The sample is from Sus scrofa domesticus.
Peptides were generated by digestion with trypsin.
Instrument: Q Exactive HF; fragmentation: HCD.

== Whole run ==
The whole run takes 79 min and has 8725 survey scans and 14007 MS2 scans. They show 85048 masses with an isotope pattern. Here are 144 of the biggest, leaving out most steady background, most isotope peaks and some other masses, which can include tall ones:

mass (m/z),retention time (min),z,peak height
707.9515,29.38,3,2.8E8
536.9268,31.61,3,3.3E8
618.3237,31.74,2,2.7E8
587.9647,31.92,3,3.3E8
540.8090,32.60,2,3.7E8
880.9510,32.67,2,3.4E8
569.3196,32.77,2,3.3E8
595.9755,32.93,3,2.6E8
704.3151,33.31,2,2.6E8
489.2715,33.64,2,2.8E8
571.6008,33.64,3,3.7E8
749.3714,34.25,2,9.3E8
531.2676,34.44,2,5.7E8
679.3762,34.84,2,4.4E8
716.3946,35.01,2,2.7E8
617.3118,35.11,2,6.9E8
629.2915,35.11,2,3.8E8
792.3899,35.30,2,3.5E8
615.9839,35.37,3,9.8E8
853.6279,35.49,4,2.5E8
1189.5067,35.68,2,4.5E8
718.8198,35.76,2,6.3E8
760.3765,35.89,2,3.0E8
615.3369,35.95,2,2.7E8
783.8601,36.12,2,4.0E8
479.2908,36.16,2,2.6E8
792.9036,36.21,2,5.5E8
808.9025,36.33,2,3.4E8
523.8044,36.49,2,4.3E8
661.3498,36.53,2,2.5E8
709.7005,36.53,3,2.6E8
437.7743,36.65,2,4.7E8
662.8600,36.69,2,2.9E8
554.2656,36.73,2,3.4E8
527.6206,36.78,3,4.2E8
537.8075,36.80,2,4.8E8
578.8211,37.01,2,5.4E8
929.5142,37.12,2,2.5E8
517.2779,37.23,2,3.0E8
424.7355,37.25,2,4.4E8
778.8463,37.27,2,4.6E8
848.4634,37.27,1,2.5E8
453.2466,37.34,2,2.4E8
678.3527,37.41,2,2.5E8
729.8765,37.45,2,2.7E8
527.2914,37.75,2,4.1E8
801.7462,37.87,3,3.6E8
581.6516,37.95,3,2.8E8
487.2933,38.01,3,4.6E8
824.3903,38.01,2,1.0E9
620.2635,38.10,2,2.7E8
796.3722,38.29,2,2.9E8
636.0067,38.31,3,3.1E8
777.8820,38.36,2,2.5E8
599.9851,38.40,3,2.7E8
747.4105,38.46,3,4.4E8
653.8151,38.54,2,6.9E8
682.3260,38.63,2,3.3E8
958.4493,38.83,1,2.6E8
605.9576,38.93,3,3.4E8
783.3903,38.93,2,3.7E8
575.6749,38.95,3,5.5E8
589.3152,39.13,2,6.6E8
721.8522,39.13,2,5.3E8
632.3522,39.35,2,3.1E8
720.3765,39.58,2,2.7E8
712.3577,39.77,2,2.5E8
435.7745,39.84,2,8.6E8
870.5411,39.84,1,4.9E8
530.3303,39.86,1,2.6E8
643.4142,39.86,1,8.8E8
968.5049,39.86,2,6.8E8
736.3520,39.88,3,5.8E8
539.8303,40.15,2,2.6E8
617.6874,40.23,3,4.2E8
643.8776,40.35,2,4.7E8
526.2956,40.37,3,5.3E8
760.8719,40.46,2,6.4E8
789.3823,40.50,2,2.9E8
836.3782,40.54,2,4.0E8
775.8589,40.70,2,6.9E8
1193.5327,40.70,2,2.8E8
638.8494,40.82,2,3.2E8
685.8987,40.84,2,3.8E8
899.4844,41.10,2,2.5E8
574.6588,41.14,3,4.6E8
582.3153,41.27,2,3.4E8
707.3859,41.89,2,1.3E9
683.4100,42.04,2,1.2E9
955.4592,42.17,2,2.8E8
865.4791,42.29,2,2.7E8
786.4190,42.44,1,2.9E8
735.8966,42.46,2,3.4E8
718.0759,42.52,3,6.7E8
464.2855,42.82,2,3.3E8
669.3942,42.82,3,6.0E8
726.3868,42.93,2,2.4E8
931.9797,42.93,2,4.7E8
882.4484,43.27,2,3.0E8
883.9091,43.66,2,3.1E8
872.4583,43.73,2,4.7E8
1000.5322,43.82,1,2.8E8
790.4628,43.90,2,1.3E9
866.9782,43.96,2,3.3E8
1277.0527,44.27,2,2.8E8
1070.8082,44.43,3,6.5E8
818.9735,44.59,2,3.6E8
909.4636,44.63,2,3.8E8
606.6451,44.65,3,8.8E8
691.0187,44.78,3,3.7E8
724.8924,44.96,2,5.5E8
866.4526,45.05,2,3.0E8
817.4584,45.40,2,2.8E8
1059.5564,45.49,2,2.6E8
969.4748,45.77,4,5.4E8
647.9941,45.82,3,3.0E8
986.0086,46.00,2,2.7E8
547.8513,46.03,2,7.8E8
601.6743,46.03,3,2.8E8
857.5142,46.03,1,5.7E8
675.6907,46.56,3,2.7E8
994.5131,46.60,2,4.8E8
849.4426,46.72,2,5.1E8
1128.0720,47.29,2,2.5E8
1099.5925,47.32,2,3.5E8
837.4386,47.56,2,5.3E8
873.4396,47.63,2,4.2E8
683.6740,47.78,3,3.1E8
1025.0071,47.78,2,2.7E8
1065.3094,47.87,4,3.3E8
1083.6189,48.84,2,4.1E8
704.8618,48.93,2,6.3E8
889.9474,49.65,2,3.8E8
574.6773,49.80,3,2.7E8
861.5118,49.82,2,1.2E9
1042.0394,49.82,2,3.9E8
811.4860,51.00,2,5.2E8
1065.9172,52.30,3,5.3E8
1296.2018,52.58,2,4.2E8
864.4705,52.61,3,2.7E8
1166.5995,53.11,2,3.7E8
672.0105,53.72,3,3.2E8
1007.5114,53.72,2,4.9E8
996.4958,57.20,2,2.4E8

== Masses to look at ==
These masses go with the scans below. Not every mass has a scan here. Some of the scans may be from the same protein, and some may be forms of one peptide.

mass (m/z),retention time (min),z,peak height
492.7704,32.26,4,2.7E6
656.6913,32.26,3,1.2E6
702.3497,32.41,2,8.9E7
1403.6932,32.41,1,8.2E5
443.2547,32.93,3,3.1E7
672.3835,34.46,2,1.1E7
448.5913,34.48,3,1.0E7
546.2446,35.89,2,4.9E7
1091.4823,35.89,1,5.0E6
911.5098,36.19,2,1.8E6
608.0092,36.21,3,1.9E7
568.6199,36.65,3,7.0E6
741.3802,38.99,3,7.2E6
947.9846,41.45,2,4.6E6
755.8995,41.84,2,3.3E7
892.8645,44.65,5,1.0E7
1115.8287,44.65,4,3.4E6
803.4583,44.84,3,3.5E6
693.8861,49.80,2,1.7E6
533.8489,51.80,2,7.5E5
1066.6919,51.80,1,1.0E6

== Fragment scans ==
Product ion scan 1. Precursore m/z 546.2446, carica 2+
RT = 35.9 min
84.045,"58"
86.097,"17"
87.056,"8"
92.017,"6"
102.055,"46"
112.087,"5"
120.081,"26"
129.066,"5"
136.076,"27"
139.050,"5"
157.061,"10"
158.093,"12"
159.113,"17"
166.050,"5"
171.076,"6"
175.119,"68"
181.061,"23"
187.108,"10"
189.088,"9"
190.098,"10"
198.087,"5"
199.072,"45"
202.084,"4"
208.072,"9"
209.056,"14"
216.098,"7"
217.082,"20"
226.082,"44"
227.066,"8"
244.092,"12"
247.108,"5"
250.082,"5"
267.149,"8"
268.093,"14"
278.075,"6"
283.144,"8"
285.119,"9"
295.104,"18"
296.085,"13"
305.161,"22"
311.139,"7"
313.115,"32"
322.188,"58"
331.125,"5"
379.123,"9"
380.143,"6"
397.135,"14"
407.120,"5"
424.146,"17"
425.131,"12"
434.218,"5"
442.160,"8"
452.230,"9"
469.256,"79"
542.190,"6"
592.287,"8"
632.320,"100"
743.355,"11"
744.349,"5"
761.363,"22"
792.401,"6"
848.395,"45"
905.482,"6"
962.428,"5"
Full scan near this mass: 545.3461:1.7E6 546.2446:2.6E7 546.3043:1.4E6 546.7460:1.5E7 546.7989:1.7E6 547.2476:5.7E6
Fragment ions: 175.119 (y1 +R); 322.188 (y2 +F); 469.256 (y3 +F); 632.320 (y4 +Y); 761.363 (y5 +E); 848.395 (y6 +S); 244.092 (b2 +EN); 331.125 (b3 +S); 158.093 (y1-17); 305.161 (y2-17); 452.230 (y3-17); 743.355 (y5-18); 226.082 (b2-18); 227.066 (b2-17); 313.115 (b3-18); 442.160 (b4-18); 102.055 (a1); 216.098 (a2); 189.088 (int. SE-28); 199.072 (int. SE-18); 202.084 (int. NS); 217.082 (int. SE); 283.144 (int. YF-28); 311.139 (int. YF); 380.143 (int. SEY); 84.045 (imm. E-18); 87.056 (imm. N); 112.087 (imm. R-17); 120.081 (imm. F); 136.076 (imm. Y)
Proposed sequence: ENSEYFFR
Confidence in the match: confident, 99%

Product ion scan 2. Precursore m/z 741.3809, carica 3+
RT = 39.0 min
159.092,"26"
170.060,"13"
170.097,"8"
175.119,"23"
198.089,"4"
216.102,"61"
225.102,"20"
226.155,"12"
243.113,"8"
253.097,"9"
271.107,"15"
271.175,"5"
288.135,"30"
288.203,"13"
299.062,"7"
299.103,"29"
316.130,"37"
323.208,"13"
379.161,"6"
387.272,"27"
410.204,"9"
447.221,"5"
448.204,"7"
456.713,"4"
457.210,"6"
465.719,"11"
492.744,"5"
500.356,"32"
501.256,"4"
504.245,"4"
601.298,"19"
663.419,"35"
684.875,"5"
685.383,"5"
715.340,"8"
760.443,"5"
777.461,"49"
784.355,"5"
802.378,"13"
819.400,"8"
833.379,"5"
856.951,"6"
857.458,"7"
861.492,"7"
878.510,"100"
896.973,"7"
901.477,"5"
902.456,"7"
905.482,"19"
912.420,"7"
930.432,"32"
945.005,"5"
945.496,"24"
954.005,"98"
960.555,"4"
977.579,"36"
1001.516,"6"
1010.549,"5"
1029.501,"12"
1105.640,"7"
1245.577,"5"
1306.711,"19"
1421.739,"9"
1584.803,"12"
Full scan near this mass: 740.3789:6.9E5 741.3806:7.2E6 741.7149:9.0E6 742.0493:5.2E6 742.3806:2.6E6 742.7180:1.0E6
Fragment ions: 175.119 (y1 +R); 288.203 (y2 +L); 387.272 (y3 +V); 500.356 (y4 +I); 663.419 (y5 +Y); 777.461 (y6 +N); 878.510 (y7 +T); 977.579 (y8 +V); 1105.640 (y9 +Q); 1306.711 (y12 +GGS); 1421.739 (y13 +D); 1584.803 (y14 +Y); 856.951 (y15^2 +K); 905.482 (y16^2 +P); 954.005 (y17^2 +P); 316.130 (b2 +WE); 271.175 (y2-17); 760.443 (y6-17); 960.555 (y8-17); 896.973 (y16-17^2); 945.005 (y17-18^2); 945.496 (y17-17^2); 288.135 (a2); 226.155 (int. PK); 323.208 (int. PPK); 379.161 (int. TNY); 504.245 (int. PKYD); 601.298 (int. PPKYD); 159.092 (imm. W); 857.458 (y15^2 13C)
Proposed sequence: WEPPKYDGGSQVTNYIVLR
Confidence in the match: confident, 99%

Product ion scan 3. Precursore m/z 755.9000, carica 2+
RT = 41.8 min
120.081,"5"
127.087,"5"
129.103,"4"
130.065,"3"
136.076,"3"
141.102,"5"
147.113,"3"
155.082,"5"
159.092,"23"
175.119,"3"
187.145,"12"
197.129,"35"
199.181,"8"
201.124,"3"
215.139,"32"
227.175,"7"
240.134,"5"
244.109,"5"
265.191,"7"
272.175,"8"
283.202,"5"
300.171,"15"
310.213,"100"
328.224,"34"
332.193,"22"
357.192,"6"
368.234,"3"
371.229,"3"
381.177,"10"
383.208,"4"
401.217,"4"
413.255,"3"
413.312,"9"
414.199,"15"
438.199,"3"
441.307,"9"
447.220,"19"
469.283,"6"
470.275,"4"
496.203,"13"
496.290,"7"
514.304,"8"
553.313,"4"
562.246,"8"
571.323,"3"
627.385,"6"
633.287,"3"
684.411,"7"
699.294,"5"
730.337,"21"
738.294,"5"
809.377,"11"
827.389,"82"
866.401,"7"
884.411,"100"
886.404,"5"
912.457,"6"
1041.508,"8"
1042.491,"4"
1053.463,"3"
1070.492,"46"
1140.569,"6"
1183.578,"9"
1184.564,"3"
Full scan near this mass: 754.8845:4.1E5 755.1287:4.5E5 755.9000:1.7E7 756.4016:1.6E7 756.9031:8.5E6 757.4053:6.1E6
Fragment ions: 147.113 (y1 +K); 332.193 (y4 +GGA); 447.220 (y5 +D); 562.246 (y6 +D); 633.287 (y7 +A); 730.337 (y8 +P); 827.389 (y9 +P); 414.199 (y9^2); 884.411 (y10 +G); 1070.492 (y11 +W); 1183.578 (y12 +L); 215.139 (b2 +IT); 328.224 (b3 +L); 441.307 (b4 +L); 627.385 (b5 +W); 684.411 (b6 +G); 129.103 (y1-18); 201.124 (y2-17); 809.377 (y9-18); 866.401 (y10-18); 1053.463 (y11-17); 197.129 (b2-18); 310.213 (b3-18); 187.145 (a2); 413.312 (a4); 127.087 (int. GP-28); 155.082 (int. GP); 199.181 (int. LL-28); 227.175 (int. LL); 244.109 (int. WG); 272.175 (int. LW-28); 300.171 (int. LW); 357.192 (int. LWG); 381.177 (int. PPAD); 413.255 (int. LLW); 470.275 (int. LLWG); 496.203 (int. PPADD); 514.304 (int. TLLW); 159.092 (imm. W)
Proposed sequence: ITLLWGPPADDGGAK
Confidence in the match: confident, 99%

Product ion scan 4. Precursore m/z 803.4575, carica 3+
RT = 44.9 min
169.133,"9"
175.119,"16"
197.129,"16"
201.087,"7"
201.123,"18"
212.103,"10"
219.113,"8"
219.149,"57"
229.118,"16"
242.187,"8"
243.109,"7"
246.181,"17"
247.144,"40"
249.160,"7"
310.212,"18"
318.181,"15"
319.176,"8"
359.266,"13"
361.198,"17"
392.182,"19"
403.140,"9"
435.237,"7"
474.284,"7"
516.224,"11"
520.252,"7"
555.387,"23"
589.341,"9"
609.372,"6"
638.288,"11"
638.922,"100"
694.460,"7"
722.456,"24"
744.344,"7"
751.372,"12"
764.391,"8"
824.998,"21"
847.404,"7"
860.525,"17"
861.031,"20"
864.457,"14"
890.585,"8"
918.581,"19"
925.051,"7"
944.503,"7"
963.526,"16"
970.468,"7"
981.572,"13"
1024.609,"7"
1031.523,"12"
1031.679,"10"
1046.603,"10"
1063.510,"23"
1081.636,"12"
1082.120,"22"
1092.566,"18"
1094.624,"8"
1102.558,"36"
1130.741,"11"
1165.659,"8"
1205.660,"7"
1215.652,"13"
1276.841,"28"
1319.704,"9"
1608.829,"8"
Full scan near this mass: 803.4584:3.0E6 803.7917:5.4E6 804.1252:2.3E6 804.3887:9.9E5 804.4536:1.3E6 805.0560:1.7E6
Fragment ions: 246.181 (y2 +VK); 359.266 (y3 +L); 555.387 (y5 +PV); 1276.841 (y11); 638.922 (y11^2); 824.998 (y15^2); 860.525 (y16^2 +A); 981.572 (y18^2 +NQ); 247.144 (b2 +VF); 318.181 (b3 +A); 219.149 (a2); 310.212 (int. LPV); 609.372 (int. PRELL); 722.456 (int. PRELLL); 861.031 (y16^2 13C)
Proposed sequence: VFAENQAGLSDPRELLLPVLVK
Confidence in the match: probable, 90%

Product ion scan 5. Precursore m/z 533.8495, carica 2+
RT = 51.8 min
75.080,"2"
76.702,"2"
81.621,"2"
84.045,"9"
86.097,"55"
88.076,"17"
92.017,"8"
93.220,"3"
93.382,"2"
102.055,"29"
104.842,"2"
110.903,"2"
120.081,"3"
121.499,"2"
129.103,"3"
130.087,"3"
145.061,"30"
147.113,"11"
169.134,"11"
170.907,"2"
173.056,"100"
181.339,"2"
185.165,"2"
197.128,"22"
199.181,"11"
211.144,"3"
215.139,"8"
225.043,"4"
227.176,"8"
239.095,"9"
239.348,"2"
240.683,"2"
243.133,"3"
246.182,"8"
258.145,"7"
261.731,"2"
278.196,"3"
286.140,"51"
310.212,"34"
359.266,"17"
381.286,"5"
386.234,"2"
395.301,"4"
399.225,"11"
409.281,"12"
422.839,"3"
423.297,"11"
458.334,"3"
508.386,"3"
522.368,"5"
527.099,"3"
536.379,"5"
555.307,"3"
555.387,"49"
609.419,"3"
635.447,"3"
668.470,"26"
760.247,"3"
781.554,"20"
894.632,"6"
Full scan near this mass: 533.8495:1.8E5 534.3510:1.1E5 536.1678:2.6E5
Compared with scan 4, this peptide measures about 1341.67 Da lighter. Shared peaks include scan 4's y2, y3 and y5.
Fragment ions: 147.113 (y1 +K); 246.182 (y2 +V); 359.266 (y3 +L); 458.334 (y4 +V); 555.387 (y5 +P); 278.196 (y5^2); 668.470 (y6 +L); 781.554 (y7 +L); 894.632 (y8 +L); 173.056 (b1 +[+43.0058]-E); 286.140 (b2 +L); 399.225 (b3 +L); 129.103 (y1-18); 130.087 (y1-17); 145.061 (a1); 258.145 (a2); 169.134 (int. PV-28); 197.128 (int. PV); 199.181 (int. LL-28); 211.144 (int. LP); 227.176 (int. LL); 310.212 (int. LPV); 409.281 (int. PVLV); 423.297 (int. LLPV); 84.045 (imm. E-18); 86.097 (imm. L/I); 102.055 (imm. E)
Proposed sequence: [+43.0058]-ELLLPVLVK
Confidence in the match: probable, 90%

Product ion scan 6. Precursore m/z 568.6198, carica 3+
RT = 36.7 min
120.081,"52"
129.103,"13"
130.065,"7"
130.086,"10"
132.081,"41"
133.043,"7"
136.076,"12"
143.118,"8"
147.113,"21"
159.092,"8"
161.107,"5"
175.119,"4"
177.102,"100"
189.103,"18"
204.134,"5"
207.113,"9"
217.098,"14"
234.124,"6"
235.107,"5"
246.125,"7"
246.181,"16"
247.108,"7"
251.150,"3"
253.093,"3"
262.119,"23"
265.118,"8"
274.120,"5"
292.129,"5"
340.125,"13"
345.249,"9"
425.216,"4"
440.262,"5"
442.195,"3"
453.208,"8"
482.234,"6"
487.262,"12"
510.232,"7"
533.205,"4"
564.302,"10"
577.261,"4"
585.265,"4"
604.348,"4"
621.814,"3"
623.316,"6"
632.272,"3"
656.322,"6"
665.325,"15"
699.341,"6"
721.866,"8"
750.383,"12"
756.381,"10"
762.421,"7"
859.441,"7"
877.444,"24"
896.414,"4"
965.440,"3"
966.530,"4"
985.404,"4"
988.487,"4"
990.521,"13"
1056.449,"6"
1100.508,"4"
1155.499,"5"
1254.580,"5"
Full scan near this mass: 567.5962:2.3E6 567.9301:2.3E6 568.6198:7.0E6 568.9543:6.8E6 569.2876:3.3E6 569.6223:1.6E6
Fragment ions: 147.113 (y1 +K); 246.181 (y2 +V); 345.249 (y3 +V); 604.348 (y5 +C[+57.0215]V); 762.421 (y7 +SA); 877.444 (y8 +D); 990.521 (y9 +I); 564.302 (y10^2 +H); 621.814 (y11^2 +D); 665.325 (y12^2 +S); 721.866 (y13^2 +I); 750.383 (y14^2 +G); 262.119 (b2 +[+57.0215]-FG); 577.261 (b5 +ISD); 1100.508 (b10); 129.103 (y1-18); 130.086 (y1-17); 859.441 (y8-18); 487.262 (y9-17^2); 656.322 (y12-18^2); 177.102 (a1); 234.124 (a2); 251.150 (int. HI); 253.093 (int. DH); 340.125 (int. SDH); 453.208 (int. ISDH); 120.081 (imm. F); 133.043 (imm. C(cam))
Proposed sequence: [+57.0215]-FGISDHIDSAC[+57.0215]VVVK
Confidence in the match: probable, 85%

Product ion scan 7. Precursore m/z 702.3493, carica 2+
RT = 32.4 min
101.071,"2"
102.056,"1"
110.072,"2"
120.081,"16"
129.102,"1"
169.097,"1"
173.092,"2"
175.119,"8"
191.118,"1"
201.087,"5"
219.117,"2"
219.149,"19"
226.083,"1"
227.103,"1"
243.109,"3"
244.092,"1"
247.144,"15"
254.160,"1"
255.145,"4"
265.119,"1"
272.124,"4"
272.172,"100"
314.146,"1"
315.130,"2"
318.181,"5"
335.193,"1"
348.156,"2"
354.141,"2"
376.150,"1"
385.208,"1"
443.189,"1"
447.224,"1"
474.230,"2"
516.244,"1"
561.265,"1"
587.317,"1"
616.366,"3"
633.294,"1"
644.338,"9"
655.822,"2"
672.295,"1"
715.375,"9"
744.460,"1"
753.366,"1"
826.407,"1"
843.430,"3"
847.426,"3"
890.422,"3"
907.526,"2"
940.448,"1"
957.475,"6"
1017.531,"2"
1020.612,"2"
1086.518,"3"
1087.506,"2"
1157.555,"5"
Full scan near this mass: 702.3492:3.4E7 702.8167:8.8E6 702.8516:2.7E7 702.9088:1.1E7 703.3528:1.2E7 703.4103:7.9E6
Compared with scan 4, this peptide measures about 1004.67 Da lighter. Recurring here: that scan's b2 and b3. Shifted by that mass: that scan's y11 to 272.172 (y2 here).
Fragment ions: 175.119 (y1 +R); 272.172 (y2 +P); 474.230 (y4 +SD); 587.317 (y5 +L); 644.338 (y6 +G); 715.375 (y7 +A); 843.430 (y8 +Q); 957.475 (y9 +N); 1086.518 (y10 +E); 1157.555 (y11 +A); 247.144 (b2 +VF); 318.181 (b3 +A); 447.224 (b4 +E); 561.265 (b5 +N); 254.160 (y2-18); 255.145 (y2-17); 826.407 (y8-17); 940.448 (y9-17); 672.295 (b6-17); 219.149 (a2); 226.083 (int. EN-18); 243.109 (int. NQ); 244.092 (int. EN); 314.146 (int. NQA); 315.130 (int. AEN); 348.156 (int. FAE); 443.189 (int. AENQ); 101.071 (imm. Q); 102.056 (imm. E); 120.081 (imm. F)
Proposed sequence: VFAENQAGLSDPR
Confidence in the match: confident, 99%
Probably mixed in: EAAILYKPAISTK [z=2] - 201.087 (b2); 272.124 (b3); 335.193 (y3); 385.208 (b4); 616.366 (y6); 744.460 (y7); 907.526 (y8); 1020.612 (y9)

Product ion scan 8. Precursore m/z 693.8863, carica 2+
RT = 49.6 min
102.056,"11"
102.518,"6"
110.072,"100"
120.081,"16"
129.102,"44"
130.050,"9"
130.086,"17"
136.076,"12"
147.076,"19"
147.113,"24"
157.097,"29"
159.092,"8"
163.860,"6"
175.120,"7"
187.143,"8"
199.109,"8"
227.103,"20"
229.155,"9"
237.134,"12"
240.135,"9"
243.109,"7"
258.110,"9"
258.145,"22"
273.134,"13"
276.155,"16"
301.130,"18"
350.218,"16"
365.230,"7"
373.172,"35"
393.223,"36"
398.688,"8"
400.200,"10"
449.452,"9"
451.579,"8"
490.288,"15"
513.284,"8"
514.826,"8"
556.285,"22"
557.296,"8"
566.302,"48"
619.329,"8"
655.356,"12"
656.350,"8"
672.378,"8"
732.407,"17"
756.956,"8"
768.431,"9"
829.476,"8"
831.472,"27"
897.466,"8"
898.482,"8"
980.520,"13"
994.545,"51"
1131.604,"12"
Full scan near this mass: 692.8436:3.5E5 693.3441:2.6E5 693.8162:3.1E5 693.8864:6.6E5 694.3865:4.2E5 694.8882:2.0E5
Fragment ions: 147.113 (y1 +K); 276.155 (y2 +E); 490.288 (y4 +TL); 619.329 (y5 +E); 732.407 (y6 +I); 831.472 (y7 +V); 994.545 (y8 +Y); 1131.604 (y9 +H); 566.302 (y9^2); 157.097 (b1 +[+43.0058]-I); 393.223 (b3 +VH); 556.285 (b4 +Y); 655.356 (b5 +V); 768.431 (b6 +I); 897.466 (b7 +E); 130.086 (y1-17); 258.145 (y2-18); 557.296 (y9-18^2); 980.520 (b8-18); 129.102 (a1); 365.230 (a3); 237.134 (int. VH); 273.134 (int. HY-28); 301.130 (int. HY); 513.284 (int. HYVI); 102.056 (imm. E); 110.072 (imm. H); 136.076 (imm. Y)
Proposed sequence: [+43.0058]-IVHYVIETLEK
Confidence in the match: probable, 90%

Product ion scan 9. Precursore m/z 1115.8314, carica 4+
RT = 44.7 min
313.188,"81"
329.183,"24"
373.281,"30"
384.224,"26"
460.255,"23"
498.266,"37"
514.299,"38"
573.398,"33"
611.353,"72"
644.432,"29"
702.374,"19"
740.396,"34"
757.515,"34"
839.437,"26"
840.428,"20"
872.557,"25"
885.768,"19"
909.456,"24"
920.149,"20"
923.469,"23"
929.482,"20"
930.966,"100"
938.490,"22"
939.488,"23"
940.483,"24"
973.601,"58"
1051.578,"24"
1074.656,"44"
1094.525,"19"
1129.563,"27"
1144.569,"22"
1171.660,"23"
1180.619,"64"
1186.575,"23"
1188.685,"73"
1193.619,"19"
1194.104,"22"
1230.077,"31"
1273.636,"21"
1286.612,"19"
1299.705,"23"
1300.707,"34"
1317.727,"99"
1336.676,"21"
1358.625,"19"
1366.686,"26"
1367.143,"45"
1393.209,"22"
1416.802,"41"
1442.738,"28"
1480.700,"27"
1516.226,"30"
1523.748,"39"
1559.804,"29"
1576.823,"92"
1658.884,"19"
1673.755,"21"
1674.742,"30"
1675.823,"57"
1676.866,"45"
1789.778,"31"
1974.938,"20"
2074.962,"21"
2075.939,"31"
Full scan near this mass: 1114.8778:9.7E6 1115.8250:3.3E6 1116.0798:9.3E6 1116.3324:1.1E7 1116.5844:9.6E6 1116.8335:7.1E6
Fragment ions: 373.281 (y3 +LIK); 573.398 (y5 +SI); 644.432 (y6 +A); 757.515 (y7 +L); 872.557 (y8 +D); 973.601 (y9 +T); 1074.656 (y10 +T); 1188.685 (y11 +N); 1317.727 (y12 +E); 1416.802 (y13 +V); 1576.823 (y14 +C[+57.0215]); 329.183 (b4); 514.299 (b6 +GK); 611.353 (b7 +P); 740.396 (b8 +E); 938.490 (b10 +PT); 1051.578 (b11 +I); 1180.619 (b12 +E); 1366.686 (b13 +W); 1129.563 (b20^2); 1193.619 (b21^2 +Q); 1336.676 (b24^2 +TNA); 1393.209 (b25^2 +L); 1442.738 (b26^2 +V); 1171.660 (y11-17); 1299.705 (y12-18); 1300.707 (y12-17); 1559.804 (y14-17); 1658.884 (y15-17); 939.488 (b10 13C); 940.483 (b10 13C2)
Proposed sequence: AGISGKPEPTIEWYKDDKELQTNALVC[+57.0215]VENTTDLASILIK
Confidence in the match: confident, 99%

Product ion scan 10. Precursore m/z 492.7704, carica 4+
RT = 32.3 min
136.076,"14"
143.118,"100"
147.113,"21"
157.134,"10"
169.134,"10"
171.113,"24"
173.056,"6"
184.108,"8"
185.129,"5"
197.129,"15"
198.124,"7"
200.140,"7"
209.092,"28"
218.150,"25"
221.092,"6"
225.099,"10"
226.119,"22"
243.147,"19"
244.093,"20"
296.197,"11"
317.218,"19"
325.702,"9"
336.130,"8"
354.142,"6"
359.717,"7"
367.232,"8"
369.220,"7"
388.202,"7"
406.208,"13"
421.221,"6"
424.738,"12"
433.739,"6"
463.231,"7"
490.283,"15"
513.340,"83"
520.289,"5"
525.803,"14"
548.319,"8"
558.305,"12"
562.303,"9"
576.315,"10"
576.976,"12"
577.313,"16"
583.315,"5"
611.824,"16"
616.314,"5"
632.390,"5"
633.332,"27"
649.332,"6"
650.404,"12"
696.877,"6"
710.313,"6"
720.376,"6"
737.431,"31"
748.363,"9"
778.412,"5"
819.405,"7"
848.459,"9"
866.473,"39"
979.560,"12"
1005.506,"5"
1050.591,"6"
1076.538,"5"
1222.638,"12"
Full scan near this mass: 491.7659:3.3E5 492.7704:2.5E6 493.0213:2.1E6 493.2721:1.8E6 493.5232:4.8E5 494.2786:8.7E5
Fragment ions: 147.113 (y1 +K); 218.150 (y2 +A); 317.218 (y3 +V); 513.340 (y5 +PV); 650.404 (y6 +H); 325.702 (y6^2); 737.431 (y7 +S); 369.220 (y7^2); 866.473 (y8 +E); 433.739 (y8^2); 979.560 (y9 +L); 490.283 (y9^2); 1050.591 (y10 +A); 525.803 (y10^2); 583.315 (y11^2 +D); 1222.638 (y12 +G); 611.824 (y12^2); 696.877 (y14^2 +GI); 778.412 (y15^2 +Y); 171.113 (b2 +AV); 576.315 (b5 +NKY); 633.332 (b6 +G); 616.314 (b12^2); 200.140 (y2-18); 848.459 (y8-18); 424.738 (y8-18^2); 198.124 (b4-18^2); 558.305 (b5-18); 143.118 (a2); 548.319 (a5); 157.134 (int. AL-28); 169.134 (int. PV-28); 173.056 (int. GD); 185.129 (int. AL); 197.129 (int. PV); 221.092 (int. YG); 225.099 (int. SH); 243.147 (int. NK); 244.093 (int. GDA); 296.197 (int. PVV); 336.130 (int. ESH-18); 354.142 (int. ESH); 367.232 (int. PVVA); 406.208 (int. NKY); 421.221 (int. SHPV); 463.231 (int. NKYG); 136.076 (imm. Y)
Proposed sequence: AVNKYGIGDALESHPVVAK
Confidence in the match: confident, 99%

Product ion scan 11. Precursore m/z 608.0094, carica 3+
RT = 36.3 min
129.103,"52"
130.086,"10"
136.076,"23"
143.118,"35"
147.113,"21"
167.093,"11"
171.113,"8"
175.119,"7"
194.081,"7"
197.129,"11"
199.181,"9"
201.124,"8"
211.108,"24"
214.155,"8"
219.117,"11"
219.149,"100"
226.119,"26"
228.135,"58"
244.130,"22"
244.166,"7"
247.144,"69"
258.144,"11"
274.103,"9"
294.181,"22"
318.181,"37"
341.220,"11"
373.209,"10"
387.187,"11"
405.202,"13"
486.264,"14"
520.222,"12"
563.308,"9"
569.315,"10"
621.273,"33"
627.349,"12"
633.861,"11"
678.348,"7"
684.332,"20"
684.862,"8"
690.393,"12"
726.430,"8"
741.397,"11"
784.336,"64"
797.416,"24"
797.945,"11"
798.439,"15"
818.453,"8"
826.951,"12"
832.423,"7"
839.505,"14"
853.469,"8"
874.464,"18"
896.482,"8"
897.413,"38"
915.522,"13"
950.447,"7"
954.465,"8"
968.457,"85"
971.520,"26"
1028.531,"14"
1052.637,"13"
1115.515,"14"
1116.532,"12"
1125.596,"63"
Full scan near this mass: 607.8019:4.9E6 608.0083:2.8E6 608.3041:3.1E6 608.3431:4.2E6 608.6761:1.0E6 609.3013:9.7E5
Fragment ions: 147.113 (y1 +K); 294.181 (y2 +F); 874.464 (y8); 971.520 (y9 +P); 486.264 (y9^2); 1125.596 (y11 +PG); 627.349 (y12^2 +K); 684.862 (y13^2 +D); 741.397 (y14^2 +L); 797.945 (y15^2 +I); 228.135 (b2 +VQ); 341.220 (b3 +I); 129.103 (y1-18); 130.086 (y1-17); 853.469 (y16-17^2); 211.108 (b2-17)
Proposed sequence: VQILDKPGPPSGPIEFK
Confidence in the match: confident, 99%

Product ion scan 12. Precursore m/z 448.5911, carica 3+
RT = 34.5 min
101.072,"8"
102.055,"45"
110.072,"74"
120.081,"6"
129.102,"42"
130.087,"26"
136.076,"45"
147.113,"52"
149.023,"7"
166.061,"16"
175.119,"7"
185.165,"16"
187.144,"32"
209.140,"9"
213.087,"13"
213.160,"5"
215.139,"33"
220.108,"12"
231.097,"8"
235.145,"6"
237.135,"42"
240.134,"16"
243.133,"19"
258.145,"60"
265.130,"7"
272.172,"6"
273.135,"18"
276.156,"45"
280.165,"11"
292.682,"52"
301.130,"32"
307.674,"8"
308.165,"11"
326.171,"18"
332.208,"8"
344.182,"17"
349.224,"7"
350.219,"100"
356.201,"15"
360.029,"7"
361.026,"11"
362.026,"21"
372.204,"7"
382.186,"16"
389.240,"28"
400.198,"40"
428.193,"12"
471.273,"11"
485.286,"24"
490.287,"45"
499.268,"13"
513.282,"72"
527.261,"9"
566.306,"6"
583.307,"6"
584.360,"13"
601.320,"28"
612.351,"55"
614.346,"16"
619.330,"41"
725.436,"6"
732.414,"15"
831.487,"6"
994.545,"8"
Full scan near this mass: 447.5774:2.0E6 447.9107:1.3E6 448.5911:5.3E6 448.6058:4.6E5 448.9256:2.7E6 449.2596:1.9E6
Compared with scan 8, this peptide measures about 43.01 Da lighter. Shared peaks include scan 8's y1, y2, y4, y5, y6, y7, y8 and y9^2. Moved by the same mass: that scan's b3 to 350.219, b4 to 513.282, b5 to 612.351, b6 to 725.436.
Fragment ions: 147.113 (y1 +K); 276.156 (y2 +E); 389.240 (y3 +L); 490.287 (y4 +T); 619.330 (y5 +E); 732.414 (y6 +I); 831.487 (y7 +V); 994.545 (y8 +Y); 566.306 (y9^2 +H); 213.160 (b2 +IV); 350.219 (b3 +H); 513.282 (b4 +Y); 612.351 (b5 +V); 725.436 (b6 +I); 129.102 (y1-18); 130.087 (y1-17); 258.145 (y2-18); 237.135 (y4-17^2); 601.320 (y5-18); 332.208 (b3-18); 185.165 (a2); 485.286 (a4); 584.360 (a5); 187.144 (int. TL-28); 213.087 (int. ET-18); 215.139 (int. TL); 231.097 (int. ET); 243.133 (int. IE); 273.135 (int. HY-28); 301.130 (int. HY); 326.171 (int. IET-18); 344.182 (int. IET); 400.198 (int. VHY); 499.268 (int. VHYV); 102.055 (imm. E); 110.072 (imm. H); 136.076 (imm. Y)
Proposed sequence: IVHYVIETLEK
Confidence in the match: confident, 99%

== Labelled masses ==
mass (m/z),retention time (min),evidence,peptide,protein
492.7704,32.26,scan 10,AVNKYGIGDALESHPVVAK,Titin (A0A8D0P1X1)
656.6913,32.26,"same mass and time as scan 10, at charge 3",AVNKYGIGDALESHPVVAK,Titin (A0A8D0P1X1)
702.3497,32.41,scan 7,VFAENQAGLSDPR,Titin (A0A8D0P1X1)
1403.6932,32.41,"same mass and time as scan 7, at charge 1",VFAENQAGLSDPR,Titin (A0A8D0P1X1)
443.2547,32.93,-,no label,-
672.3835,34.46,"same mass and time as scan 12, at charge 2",IVHYVIETLEK,Titin (A0A8D0P1X1)
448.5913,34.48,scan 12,IVHYVIETLEK,Titin (A0A8D0P1X1)
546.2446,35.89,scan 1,ENSEYFFR,Titin (A0A8D0P1X1)
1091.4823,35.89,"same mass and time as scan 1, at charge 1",ENSEYFFR,Titin (A0A8D0P1X1)
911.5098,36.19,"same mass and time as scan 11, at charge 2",VQILDKPGPPSGPIEFK,Titin (A0A8D0P1X1)
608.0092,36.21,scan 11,VQILDKPGPPSGPIEFK,Titin (A0A8D0P1X1)
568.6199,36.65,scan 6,[+57.0215]-FGISDHIDSAC[+57.0215]VVVK,Titin (A0A8D0P1X1)
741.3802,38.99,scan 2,WEPPKYDGGSQVTNYIVLR,Titin (A0A8D0P1X1)
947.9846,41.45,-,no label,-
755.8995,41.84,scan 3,ITLLWGPPADDGGAK,Titin (A0A8D0P1X1)
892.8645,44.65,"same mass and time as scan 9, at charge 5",AGISGKPEPTIEWYKDDKELQTNALVC[+57.0215]VENTTDLASILIK,Titin (A0A8D0P1X1)
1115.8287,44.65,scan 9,AGISGKPEPTIEWYKDDKELQTNALVC[+57.0215]VENTTDLASILIK,Titin (A0A8D0P1X1)
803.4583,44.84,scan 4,VFAENQAGLSDPRELLLPVLVK,Titin (A0A8D0P1X1)
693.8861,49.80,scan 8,[+43.0058]-IVHYVIETLEK,Titin (A0A8D0P1X1)
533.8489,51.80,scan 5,[+43.0058]-ELLLPVLVK,Titin (A0A8D0P1X1)
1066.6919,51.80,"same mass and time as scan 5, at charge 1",[+43.0058]-ELLLPVLVK,Titin (A0A8D0P1X1)

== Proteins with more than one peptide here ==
- Scans 1, 2, 3, 4, 5, 6, 7, 8, 9, 10, 11 and 12: 11 peptides of Titin (A0A8D0P1X1). These scans cover residues 20014-20024, 20047-20076, 20199-20217, 20258-20272, 20502-20541, 20568-20584, 20591-20605 and 20650-20668 of its 27034 residues.